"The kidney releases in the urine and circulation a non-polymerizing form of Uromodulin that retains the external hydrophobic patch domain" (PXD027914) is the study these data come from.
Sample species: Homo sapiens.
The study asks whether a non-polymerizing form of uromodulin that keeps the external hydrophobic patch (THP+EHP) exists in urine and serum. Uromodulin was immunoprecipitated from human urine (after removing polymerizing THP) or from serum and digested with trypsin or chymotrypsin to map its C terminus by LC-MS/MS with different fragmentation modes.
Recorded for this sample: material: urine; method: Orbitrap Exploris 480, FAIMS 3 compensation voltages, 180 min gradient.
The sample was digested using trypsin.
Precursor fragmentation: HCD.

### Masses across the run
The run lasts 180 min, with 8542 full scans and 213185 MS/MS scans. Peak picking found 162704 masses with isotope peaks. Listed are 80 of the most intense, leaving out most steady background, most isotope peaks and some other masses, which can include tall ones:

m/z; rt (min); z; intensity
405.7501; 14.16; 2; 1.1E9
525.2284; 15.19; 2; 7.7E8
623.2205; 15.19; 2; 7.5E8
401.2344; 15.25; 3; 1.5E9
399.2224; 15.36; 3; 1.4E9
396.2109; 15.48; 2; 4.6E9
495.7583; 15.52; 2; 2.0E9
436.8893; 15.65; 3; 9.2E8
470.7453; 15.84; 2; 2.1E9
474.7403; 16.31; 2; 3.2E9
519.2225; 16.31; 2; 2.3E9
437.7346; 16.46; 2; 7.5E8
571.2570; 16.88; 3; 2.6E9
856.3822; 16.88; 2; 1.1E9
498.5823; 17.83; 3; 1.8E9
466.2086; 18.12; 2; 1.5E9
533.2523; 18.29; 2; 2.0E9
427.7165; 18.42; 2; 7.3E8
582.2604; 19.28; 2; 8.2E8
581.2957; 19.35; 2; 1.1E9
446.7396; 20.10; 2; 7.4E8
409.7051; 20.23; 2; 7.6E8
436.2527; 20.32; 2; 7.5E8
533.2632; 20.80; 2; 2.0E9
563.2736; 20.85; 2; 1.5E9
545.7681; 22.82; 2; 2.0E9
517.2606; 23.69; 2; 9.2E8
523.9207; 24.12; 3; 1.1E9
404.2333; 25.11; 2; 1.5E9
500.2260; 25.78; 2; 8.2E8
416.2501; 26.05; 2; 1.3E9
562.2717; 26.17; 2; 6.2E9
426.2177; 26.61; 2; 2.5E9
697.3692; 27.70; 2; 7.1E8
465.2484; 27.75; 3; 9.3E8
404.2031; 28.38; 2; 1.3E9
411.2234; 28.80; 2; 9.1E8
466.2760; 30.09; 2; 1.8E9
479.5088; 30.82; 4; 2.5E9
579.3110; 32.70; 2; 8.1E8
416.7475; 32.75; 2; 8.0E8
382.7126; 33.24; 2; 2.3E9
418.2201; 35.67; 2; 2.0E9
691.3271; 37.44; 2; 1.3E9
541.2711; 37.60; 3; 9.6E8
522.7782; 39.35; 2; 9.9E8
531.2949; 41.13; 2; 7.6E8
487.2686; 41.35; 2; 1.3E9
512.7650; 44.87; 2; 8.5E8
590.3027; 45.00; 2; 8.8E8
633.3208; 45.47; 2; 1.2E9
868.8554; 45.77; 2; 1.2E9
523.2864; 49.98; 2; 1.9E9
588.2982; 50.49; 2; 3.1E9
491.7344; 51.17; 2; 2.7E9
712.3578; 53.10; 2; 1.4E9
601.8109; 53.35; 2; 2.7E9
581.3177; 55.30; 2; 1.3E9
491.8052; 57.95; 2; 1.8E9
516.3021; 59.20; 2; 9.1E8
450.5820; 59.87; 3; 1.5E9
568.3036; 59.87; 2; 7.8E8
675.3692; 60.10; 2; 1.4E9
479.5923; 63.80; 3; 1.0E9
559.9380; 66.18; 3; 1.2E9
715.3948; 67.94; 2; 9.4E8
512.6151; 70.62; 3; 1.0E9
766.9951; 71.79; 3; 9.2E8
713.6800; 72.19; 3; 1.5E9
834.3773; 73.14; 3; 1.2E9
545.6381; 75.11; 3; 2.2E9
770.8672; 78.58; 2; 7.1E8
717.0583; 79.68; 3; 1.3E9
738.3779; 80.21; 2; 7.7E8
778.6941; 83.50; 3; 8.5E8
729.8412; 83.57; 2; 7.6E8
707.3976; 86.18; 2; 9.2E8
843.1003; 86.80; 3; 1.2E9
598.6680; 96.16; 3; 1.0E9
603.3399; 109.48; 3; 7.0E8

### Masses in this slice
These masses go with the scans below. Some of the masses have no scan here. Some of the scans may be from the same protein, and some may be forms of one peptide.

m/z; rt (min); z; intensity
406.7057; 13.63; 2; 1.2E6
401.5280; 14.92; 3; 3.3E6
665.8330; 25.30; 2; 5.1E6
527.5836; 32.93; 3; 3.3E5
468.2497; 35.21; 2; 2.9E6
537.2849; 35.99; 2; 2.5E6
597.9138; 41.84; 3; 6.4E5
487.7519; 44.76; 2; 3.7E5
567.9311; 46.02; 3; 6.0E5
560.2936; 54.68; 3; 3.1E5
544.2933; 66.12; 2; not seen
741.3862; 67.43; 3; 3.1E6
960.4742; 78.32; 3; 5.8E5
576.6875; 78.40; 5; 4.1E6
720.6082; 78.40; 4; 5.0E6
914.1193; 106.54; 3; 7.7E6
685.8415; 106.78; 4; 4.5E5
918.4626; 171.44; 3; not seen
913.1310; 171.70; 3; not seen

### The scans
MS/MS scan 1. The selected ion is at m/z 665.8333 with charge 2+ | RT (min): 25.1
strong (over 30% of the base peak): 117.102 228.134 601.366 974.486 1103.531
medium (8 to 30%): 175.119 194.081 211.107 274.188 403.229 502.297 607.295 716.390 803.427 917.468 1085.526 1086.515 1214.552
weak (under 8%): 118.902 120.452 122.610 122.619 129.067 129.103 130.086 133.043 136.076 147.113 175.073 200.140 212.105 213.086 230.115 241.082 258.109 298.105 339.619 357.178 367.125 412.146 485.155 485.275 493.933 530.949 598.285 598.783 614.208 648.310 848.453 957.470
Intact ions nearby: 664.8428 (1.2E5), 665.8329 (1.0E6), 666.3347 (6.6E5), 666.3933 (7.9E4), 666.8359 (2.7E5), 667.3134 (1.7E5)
Matches:
- VQEGNSDVVEVR 99%
Peak identities: y1 (175.12), y2 (274.19), y3 (403.23), y4 (502.30), y5 (601.37), y6 (716.39), y7 (803.43), y8 (917.47), y9 (974.49), y10 (1103.53), b2 (228.13), b3 (357.18), y4-NH3 (485.28), y9-NH3 (957.47), y10-H2O (1085.53), y10-NH3 (1086.52), y11-NH3 (1214.55), y11-H2O(2+) (607.30), b2-NH3 (211.11), a2 (200.14), int(QE-CO) (230.12), int(QE) (258.11)

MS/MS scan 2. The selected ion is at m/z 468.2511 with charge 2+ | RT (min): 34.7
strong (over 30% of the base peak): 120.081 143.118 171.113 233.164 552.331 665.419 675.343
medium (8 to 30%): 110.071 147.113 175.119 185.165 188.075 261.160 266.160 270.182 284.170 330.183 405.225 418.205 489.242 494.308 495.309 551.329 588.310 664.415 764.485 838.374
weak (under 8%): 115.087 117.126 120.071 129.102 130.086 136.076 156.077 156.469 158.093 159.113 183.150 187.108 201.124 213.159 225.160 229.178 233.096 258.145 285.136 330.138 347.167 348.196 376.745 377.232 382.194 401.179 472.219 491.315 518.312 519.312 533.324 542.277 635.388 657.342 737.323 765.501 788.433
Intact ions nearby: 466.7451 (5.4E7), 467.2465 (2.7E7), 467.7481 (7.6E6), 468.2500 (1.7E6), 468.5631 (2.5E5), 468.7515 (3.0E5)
Matches:
- FLSVAAGDR 99%
Peak identities: y1 (175.12), y3 (347.17), y4 (418.21), y5 (489.24), y6 (588.31), y7 (675.34), y8 (788.43), b2 (261.16), y1-NH3 (158.09), y3-NH3 (330.14), y4-NH3 (401.18), y5-NH3 (472.22), b3-H2O (330.18), a2 (233.16), int(VA-CO) (143.12), int(SV-CO) (159.11), int(VA) (171.11), int(SV) (187.11), int(LS) (201.12), int(SVA) (258.15), imm(F) (120.08)

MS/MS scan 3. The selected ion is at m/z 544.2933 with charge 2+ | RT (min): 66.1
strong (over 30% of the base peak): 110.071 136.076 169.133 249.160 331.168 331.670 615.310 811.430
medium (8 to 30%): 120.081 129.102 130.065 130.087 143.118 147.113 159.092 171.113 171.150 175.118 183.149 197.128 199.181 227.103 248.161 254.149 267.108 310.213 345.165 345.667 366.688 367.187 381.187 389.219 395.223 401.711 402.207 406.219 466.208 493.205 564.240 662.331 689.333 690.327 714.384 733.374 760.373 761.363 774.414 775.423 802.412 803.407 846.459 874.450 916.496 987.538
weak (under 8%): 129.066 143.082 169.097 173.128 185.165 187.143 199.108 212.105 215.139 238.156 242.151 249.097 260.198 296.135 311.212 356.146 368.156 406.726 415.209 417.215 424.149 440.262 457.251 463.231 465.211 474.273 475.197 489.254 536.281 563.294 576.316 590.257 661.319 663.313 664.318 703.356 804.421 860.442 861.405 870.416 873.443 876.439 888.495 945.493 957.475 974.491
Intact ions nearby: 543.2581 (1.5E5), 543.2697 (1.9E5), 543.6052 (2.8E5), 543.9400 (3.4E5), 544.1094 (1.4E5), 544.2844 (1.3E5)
Matches:
- IYPVGYFTK 90%
Peak identities: y1 (147.11), y2 (248.16), y3 (395.22), y5 (615.31), y6 (714.38), y7 (811.43), y7(2+) (406.22), y8 (974.49), y1-H2O (129.10), y1-NH3 (130.09), y8-NH3 (957.48), a2 (249.16), int(PVG) (254.15), int(GYF) (368.16), imm(F) (120.08), imm(Y) (136.08)

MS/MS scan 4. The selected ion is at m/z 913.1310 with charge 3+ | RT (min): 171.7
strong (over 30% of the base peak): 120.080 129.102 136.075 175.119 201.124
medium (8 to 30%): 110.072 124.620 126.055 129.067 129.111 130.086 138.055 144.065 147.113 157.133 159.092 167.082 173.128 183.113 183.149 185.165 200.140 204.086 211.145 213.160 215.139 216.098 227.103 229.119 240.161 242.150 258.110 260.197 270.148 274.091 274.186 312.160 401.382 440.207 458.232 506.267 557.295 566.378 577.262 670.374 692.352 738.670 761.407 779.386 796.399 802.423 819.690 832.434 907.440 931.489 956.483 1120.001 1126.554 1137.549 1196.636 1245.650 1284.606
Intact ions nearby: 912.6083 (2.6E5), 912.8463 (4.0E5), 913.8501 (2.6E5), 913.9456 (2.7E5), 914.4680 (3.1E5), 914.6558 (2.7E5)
Matches:
- TGGLEVLLNQEVLSFTEQSWMDLK 90%
Peak identities: y1 (147.11), y2 (260.20), y4 (506.27), y5 (692.35), y6 (779.39), y7 (907.44), y10 (1284.61), b3 (216.10), b5 (458.23), b6 (557.30), b7 (670.37), y1-H2O (129.10), y1-NH3 (130.09), b5-H2O (440.21), imm(F) (120.08), imm(W) (159.09)

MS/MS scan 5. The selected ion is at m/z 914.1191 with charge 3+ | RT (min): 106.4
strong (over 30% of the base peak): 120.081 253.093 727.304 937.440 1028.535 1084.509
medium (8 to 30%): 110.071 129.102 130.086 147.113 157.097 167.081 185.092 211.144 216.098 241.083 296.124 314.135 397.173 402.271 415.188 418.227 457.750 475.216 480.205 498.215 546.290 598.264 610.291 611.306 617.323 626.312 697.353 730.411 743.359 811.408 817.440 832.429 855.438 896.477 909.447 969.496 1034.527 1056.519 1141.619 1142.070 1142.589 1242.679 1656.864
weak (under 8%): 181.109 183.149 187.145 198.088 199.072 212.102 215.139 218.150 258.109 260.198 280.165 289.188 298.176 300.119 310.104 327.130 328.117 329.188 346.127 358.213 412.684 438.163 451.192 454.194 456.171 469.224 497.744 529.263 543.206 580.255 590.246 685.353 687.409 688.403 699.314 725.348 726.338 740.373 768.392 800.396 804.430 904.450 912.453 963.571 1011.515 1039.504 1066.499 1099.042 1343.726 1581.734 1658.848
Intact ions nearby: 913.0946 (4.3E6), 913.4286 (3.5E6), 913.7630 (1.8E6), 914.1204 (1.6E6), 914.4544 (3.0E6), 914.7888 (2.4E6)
Matches:
- HDPTFEPLFPSETTLNPSLAQEAAK 99%
Peak identities: y1 (147.11), y2 (218.15), y3 (289.19), y4 (418.23), y5 (546.29), y6 (617.32), y7 (730.41), y8 (817.44), y9(2+) (457.75), y10 (1028.54), y11 (1141.62), y12 (1242.68), y13 (1343.73), y16 (1656.86), b2 (253.09), b4 (451.19), b5 (598.26), b6 (727.30), b7(2+) (412.68), b8 (937.44), b8(2+) (469.22), b9 (1084.51), b12(2+) (699.31), y1-H2O (129.10), y1-NH3 (130.09), y5-NH3 (529.26), y9-H2O (896.48), y10-NH3 (1011.52), b5-H2O (580.26), b9-H2O (1066.50), b14-H2O (1581.73), a8 (909.45), a9 (1056.52), int(PS-CO) (157.10), int(PS-H2O) (167.08), int(PL-CO) (183.15), int(PS) (185.09), int(TL-CO) (187.15), int(PL) (211.14), int(NP) (212.10), int(TL) (215.14), int(QE) (258.11), int(PSL-H2O) (280.17), int(DPT-H2O) (296.12), int(PSL) (298.18), int(DPT) (314.14), int(PLF) (358.21), int(PTFE) (475.22), int(PSLAQE) (626.31), int(PTFEPL) (685.35), imm(H) (110.07), imm(F) (120.08)

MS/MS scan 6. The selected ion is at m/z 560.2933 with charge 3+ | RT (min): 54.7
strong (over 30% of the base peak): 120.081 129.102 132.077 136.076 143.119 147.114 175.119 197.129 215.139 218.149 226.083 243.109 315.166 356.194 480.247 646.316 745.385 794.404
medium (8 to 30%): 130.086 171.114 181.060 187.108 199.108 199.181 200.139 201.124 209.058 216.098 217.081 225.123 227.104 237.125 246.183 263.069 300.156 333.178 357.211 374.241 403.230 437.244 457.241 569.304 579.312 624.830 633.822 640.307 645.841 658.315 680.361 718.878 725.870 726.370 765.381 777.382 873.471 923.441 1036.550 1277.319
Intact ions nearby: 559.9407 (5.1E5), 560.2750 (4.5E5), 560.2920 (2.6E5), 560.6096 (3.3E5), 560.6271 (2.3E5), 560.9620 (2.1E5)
Matches:
- ELGLETYKVNEVER 99%
Peak identities: y1 (175.12), y3 (403.23), y5 (646.32), y6 (745.39), y7 (873.47), y7(2+) (437.24), y8 (1036.55), y9(2+) (569.30), y10(2+) (633.82), y12(2+) (718.88), b3 (300.16), b2-H2O (225.12), a2 (215.14), imm(Y) (136.08)

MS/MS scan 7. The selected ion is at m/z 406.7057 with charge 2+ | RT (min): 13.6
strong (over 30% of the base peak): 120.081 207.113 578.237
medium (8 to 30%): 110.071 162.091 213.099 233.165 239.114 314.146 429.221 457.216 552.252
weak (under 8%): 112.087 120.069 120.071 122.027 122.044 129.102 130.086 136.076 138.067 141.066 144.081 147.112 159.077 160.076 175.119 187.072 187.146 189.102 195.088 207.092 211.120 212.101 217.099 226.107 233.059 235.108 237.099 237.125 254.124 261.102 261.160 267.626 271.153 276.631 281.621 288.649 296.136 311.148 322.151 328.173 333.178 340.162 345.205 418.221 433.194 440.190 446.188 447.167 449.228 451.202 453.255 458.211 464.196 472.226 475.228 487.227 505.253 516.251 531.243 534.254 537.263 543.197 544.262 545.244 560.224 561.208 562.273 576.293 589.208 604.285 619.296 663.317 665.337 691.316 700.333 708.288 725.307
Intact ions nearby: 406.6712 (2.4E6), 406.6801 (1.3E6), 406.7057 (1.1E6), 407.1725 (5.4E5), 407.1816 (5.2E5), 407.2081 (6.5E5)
Matches:
- FLTHTHG 60%
Peak identities: y2 (213.10), y3 (314.15), y4 (451.20), y4(2+) (226.11), y5 (552.25), y5(2+) (276.63), y6 (665.34), y6(2+) (333.18), b2 (261.16), y2-H2O (195.09), y3-H2O (296.14), y4-H2O (433.19), y4-H2O(2+) (217.10), y5-H2O(2+) (267.63), a2 (233.17), int(THT-H2O) (322.15), int(THT) (340.16), imm(H) (110.07), imm(F) (120.08)

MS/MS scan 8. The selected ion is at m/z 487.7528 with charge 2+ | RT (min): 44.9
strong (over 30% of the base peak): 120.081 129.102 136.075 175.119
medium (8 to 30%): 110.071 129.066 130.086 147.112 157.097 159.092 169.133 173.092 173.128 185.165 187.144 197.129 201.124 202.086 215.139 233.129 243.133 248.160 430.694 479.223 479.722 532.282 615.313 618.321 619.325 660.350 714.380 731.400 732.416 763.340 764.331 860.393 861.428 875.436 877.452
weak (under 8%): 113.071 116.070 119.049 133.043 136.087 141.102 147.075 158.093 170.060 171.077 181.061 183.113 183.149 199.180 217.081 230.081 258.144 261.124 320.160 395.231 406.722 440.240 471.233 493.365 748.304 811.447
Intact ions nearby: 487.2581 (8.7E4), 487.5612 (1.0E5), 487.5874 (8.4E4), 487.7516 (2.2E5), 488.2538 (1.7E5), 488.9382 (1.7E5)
Relative to scan 3, this peptide measures about 113.08 Da lighter. Recurring here: that scan's y1, y2, y3, y5 and y6.
Matches:
- YPVGYFTK 90%
Peak identities: y1 (147.11), y2 (248.16), y3 (395.23), y5 (615.31), y6 (714.38), b2 (261.12), y1-H2O (129.10), y1-NH3 (130.09), a2 (233.13), int(VGY) (320.16), imm(F) (120.08), imm(Y) (136.08)

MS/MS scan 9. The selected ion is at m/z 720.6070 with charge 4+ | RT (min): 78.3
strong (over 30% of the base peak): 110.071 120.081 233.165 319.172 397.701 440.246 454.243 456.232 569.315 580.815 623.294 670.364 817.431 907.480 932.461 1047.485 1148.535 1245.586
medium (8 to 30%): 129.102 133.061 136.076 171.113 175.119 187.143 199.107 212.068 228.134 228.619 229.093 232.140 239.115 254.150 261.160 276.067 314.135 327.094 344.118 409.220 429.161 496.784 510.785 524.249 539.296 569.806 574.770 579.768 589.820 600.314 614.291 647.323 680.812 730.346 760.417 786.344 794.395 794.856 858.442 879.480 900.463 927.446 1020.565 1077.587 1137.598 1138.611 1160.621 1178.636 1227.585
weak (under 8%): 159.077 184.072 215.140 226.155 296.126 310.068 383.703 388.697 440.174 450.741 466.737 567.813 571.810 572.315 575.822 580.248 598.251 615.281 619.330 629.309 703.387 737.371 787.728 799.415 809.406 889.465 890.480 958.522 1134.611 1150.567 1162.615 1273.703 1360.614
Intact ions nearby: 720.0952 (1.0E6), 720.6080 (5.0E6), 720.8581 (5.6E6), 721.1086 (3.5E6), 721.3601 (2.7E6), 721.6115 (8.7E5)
Matches:
- FLTHTHGLLGTLNNDPTDDFTLHSGR 99%
Peak identities: y1 (175.12), y2 (232.14), y3 (319.17), y4 (456.23), y4(2+) (228.62), y5 (569.32), y6 (670.36), y7 (817.43), y7(2+) (409.22), y8 (932.46), y8(2+) (466.74), y9 (1047.49), y9(2+) (524.25), y10 (1148.54), y10(2+) (574.77), y11 (1245.59), y11(2+) (623.29), y12 (1360.61), y12(2+) (680.81), y14(2+) (794.86), b2 (261.16), b5 (600.31), b6 (737.37), b7 (794.40), b7(2+) (397.70), b8 (907.48), b8(2+) (454.24), b9 (1020.57), b9(2+) (510.79), b10 (1077.59), b10(2+) (539.30), b11 (1178.64), b11(2+) (589.82), b13(2+) (703.39), y7-H2O (799.42), y11-H2O (1227.59), y11-H2O(2+) (614.29), y14-NH3(2+) (786.34), b7-H2O(2+) (388.70), b8-H2O (889.47), b11-H2O (1160.62), b11-H2O(2+) (580.82), b12-H2O (1273.70), b15-NH3(2+) (809.41), a2 (233.17), a8 (879.48), int(GT) (159.08), int(GL) (171.11), int(LT-CO) (187.14), int(PT) (199.11), int(LT) (215.14), int(LN) (228.13), int(NN) (229.09), int(TH) (239.12), int(DPT-H2O) (296.13), int(DPT) (314.14), int(NND) (344.12), int(DPTD) (429.16), imm(H) (110.07), imm(F) (120.08)

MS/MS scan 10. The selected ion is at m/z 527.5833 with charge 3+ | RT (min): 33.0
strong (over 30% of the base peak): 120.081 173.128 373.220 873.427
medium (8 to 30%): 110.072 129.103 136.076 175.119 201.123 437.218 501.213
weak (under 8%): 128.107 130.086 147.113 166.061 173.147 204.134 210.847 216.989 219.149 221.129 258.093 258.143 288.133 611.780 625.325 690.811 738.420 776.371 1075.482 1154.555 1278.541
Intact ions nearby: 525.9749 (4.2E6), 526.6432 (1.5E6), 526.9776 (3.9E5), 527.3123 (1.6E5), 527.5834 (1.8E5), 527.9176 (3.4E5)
Matches:
- SIGTFSDPC[Carbamidomethyl]KDPTR 99%
Peak identities: y1 (175.12), y3 (373.22), y6 (776.37), y7 (873.43), y7(2+) (437.22), y9 (1075.48), y10(2+) (611.78), y12(2+) (690.81), b2 (201.12), b3 (258.14), a2 (173.13), int(PC[Carbamidomethyl]) (258.09), int(DPC[Carbamidomethyl]K) (501.21), imm(F) (120.08)

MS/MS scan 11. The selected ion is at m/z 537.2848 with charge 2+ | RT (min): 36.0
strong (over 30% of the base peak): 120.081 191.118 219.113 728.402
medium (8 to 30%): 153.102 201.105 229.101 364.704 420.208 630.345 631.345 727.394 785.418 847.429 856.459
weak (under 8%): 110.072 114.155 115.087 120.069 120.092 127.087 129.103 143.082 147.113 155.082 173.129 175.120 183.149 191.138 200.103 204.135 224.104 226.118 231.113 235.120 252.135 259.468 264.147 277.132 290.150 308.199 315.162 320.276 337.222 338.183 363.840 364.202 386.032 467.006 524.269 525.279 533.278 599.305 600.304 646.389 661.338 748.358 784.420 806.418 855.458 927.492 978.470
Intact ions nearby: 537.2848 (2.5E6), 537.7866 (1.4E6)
Matches:
- FAAGPPISEGK 99%
Peak identities: y1 (147.11), y2 (204.14), y4 (420.21), y6 (630.35), y7 (727.39), y7(2+) (364.20), y8 (784.42), y9 (855.46), b2 (219.11), b3 (290.15), y1-H2O (129.10), b2-H2O (201.11), a2 (191.12), int(AA-CO) (115.09), int(GP-CO) (127.09), int(AA) (143.08), int(GP) (155.08), int(AAG) (200.10), int(AGP) (226.12), int(GPP) (252.14), int(PPI) (308.20), int(PPISE) (524.27), imm(F) (120.08)

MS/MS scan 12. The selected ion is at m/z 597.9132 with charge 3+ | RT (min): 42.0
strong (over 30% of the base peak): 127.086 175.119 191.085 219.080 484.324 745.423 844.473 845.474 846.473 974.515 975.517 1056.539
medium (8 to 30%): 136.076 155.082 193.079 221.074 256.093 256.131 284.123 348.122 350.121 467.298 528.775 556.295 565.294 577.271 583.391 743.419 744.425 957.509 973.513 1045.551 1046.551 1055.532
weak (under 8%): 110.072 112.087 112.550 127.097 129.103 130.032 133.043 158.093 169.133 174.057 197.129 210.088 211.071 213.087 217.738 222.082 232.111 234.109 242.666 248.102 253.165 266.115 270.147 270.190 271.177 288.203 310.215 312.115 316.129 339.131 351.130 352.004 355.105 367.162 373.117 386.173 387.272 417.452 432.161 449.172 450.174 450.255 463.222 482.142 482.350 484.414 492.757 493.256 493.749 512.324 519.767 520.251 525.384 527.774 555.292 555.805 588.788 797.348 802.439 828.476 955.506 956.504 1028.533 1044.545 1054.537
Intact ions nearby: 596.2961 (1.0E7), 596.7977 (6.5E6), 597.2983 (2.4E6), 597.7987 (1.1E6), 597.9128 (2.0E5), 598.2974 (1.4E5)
Matches: no confident match

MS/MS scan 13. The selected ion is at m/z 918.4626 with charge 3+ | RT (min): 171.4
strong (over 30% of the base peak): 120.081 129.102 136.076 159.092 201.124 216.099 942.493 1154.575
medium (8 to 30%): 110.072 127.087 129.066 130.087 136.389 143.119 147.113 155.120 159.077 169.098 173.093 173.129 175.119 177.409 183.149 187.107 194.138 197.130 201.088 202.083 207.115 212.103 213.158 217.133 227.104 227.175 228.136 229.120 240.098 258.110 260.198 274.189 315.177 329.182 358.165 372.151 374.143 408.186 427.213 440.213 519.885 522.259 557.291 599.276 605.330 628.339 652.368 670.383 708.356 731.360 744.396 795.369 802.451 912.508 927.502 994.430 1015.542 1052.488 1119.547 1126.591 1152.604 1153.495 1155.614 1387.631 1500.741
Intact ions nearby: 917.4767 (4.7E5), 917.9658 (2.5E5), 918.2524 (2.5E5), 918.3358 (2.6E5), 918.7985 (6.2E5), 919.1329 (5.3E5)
Relative to scan 4, this peptide measures about 15.99 Da heavier. The peaks in common include scan 4's b3, b6, b7, y1 and y2. Shifted by that mass: scan 4's y4 to 522.26, y6 to 795.37.
Matches:
- TGGLEVLLNQEVLSFTEQSWM[Oxidation]DLK 90%
Peak identities: y1 (147.11), y2 (260.20), y4 (522.26), y6 (795.37), y8 (1052.49), y11 (1387.63), b2 (159.08), b3 (216.10), b4 (329.18), b6 (557.29), b7 (670.38), y1-H2O (129.10), y1-NH3 (130.09), b5-H2O (440.21), b7-H2O (652.37), int(GGL) (228.14), int(NQE) (372.15), imm(F) (120.08), imm(W) (159.09)

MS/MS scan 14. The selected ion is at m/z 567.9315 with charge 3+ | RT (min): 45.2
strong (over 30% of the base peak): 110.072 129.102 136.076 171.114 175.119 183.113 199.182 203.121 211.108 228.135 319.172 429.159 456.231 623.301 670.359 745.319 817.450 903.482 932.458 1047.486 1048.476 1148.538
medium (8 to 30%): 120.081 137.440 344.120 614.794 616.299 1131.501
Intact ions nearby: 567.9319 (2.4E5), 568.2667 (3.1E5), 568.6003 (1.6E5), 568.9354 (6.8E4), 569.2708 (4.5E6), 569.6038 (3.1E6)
Compared with scan 9, the neutral mass is about 1177.63 Da lighter. Shared peaks include that scan's y1, y3, y4, y6, y8, y9, y10 and y11(2+).
Matches:
- LNNDPTDDFTLHSGR 99%
Peak identities: y1 (175.12), y3 (319.17), y4 (456.23), y6 (670.36), y8 (932.46), y9 (1047.49), y10 (1148.54), y11(2+) (623.30), b2 (228.14), y10-NH3 (1131.50), b2-NH3 (211.11), int(NND) (344.12), int(DPTD) (429.16), imm(H) (110.07), imm(F) (120.08)

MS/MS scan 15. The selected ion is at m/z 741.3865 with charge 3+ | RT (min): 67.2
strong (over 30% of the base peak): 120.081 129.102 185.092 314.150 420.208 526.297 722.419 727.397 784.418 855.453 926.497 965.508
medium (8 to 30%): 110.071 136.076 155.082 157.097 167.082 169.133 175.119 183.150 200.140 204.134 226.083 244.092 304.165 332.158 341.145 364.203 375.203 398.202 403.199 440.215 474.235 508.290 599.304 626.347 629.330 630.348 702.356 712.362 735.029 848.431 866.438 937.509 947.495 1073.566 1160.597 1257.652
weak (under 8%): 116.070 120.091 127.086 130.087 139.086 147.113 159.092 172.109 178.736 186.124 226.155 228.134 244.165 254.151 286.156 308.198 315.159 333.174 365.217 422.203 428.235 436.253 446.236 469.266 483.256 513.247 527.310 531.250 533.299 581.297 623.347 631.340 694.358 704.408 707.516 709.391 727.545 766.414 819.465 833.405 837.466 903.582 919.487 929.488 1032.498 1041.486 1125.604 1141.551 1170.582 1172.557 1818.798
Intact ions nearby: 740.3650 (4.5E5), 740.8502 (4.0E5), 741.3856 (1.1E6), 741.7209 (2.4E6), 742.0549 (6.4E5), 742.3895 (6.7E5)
Against scan 11, this peptide measures about 1148.58 Da heavier. The peaks in common include scan 11's y1, y2, y4, y6, y7, y7(2+), y8 and y9.
Matches:
- ENPVKGSPGVPSFAAGPPISEGK 99%
Peak identities: y1 (147.11), y2 (204.13), y3 (333.17), y4 (420.21), y5 (533.30), y6 (630.35), y7 (727.40), y7(2+) (364.20), y8 (784.42), y9 (855.45), y9(2+) (428.24), y10 (926.50), y11 (1073.57), y12 (1160.60), y13 (1257.65), y13(2+) (629.33), b2 (244.09), b3 (341.15), b4 (440.22), b7 (712.36), b9 (866.44), b10 (965.51), b10(2+) (483.26), y1-H2O (129.10), y1-NH3 (130.09), y2-H2O (186.12), y7-H2O (709.39), y8-H2O (766.41), b2-H2O (226.08), b4-H2O (422.20), b6-H2O(2+) (304.17), b7-H2O (694.36), b9-H2O (848.43), b10-H2O (947.50), a10 (937.51), int(PG-CO) (127.09), int(PG) (155.08), int(GV) (157.10), int(SP-H2O) (167.08), int(SP) (185.09), int(PGV) (254.15), int(PPI) (308.20), int(PSF-H2O) (314.15), int(PSF) (332.16), int(GPPI) (365.22), int(PSFA) (403.20), int(PSFAA) (474.24), int(PPISEG) (581.30), imm(F) (120.08)

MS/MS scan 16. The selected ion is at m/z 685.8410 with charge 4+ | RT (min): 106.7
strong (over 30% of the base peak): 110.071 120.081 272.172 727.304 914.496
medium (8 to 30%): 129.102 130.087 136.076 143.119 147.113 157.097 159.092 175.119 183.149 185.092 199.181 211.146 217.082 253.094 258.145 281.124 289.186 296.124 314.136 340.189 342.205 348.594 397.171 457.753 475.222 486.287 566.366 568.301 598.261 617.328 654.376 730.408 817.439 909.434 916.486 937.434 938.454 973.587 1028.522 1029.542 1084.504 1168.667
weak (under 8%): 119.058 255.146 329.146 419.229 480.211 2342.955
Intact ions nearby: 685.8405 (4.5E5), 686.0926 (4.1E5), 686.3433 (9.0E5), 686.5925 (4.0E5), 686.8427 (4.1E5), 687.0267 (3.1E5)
The same neutral mass as scan 5, in a different charge state and at about the same time. The peaks in common include that scan's b9, y1, y3, y6, y7, y8, y9(2+) and y10.
Matches:
- HDPTFEPLFPSETTLNPSLAQEAAK 99%
Peak identities: y1 (147.11), y3 (289.19), y6 (617.33), y7 (730.41), y8 (817.44), y9 (914.50), y9(2+) (457.75), y10 (1028.52), b2 (253.09), b5 (598.26), b6 (727.30), b8 (937.43), b9 (1084.50), y1-H2O (129.10), y1-NH3 (130.09), int(PS-CO) (157.10), int(PL-CO) (183.15), int(PS) (185.09), int(PL) (211.15), int(SE) (217.08), int(DPT-H2O) (296.12), int(DPT) (314.14), int(AQE) (329.15), int(EPL) (340.19), int(PTFE) (475.22), imm(H) (110.07), imm(F) (120.08)

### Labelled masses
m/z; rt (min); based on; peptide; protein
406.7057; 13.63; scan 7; FLTHTHG (uncertain); SUSD2, if the peptide is right
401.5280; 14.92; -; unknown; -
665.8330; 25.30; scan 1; VQEGNSDVVEVR; SUSD2
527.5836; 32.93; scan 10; SIGTFSDPC[Carbamidomethyl]KDPTR; CDSN, a contaminant
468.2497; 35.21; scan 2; FLSVAAGDR; SUSD2
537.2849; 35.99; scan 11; FAAGPPISEGK; CDSN, a contaminant
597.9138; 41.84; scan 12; unknown; -
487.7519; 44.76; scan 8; YPVGYFTK; CDSN, a contaminant
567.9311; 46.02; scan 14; LNNDPTDDFTLHSGR; SUSD2
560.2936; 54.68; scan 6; ELGLETYKVNEVER; MAOB
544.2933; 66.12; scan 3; IYPVGYFTK; CDSN, a contaminant
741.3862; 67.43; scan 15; ENPVKGSPGVPSFAAGPPISEGK; CDSN, a contaminant
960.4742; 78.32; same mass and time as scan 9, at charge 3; FLTHTHGLLGTLNNDPTDDFTLHSGR; SUSD2
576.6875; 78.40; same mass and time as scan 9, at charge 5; FLTHTHGLLGTLNNDPTDDFTLHSGR; SUSD2
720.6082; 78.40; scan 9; FLTHTHGLLGTLNNDPTDDFTLHSGR; SUSD2
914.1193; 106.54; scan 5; HDPTFEPLFPSETTLNPSLAQEAAK; SUSD2
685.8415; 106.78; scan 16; HDPTFEPLFPSETTLNPSLAQEAAK; SUSD2
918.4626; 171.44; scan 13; TGGLEVLLNQEVLSFTEQSWM[Oxidation]DLK; SUSD2
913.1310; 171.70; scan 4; TGGLEVLLNQEVLSFTEQSWMDLK; SUSD2

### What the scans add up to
- Scans 1, 2, 4, 5, 9, 13, 14 and 16: 6 peptides of Sushi domain-containing protein 2 (SUSD2, Q9UGT4). These scans cover residues 508-519, 524-547, 550-558, 588-613 and 657-681 of its 822 residues. Scan 7 may belong here too.
- Scans 3, 8, 10, 11 and 15: 5 peptides of Corneodesmosin (CDSN, Q15517), a common contaminant. These scans cover residues 34-47 and 318-349 of its 529 residues.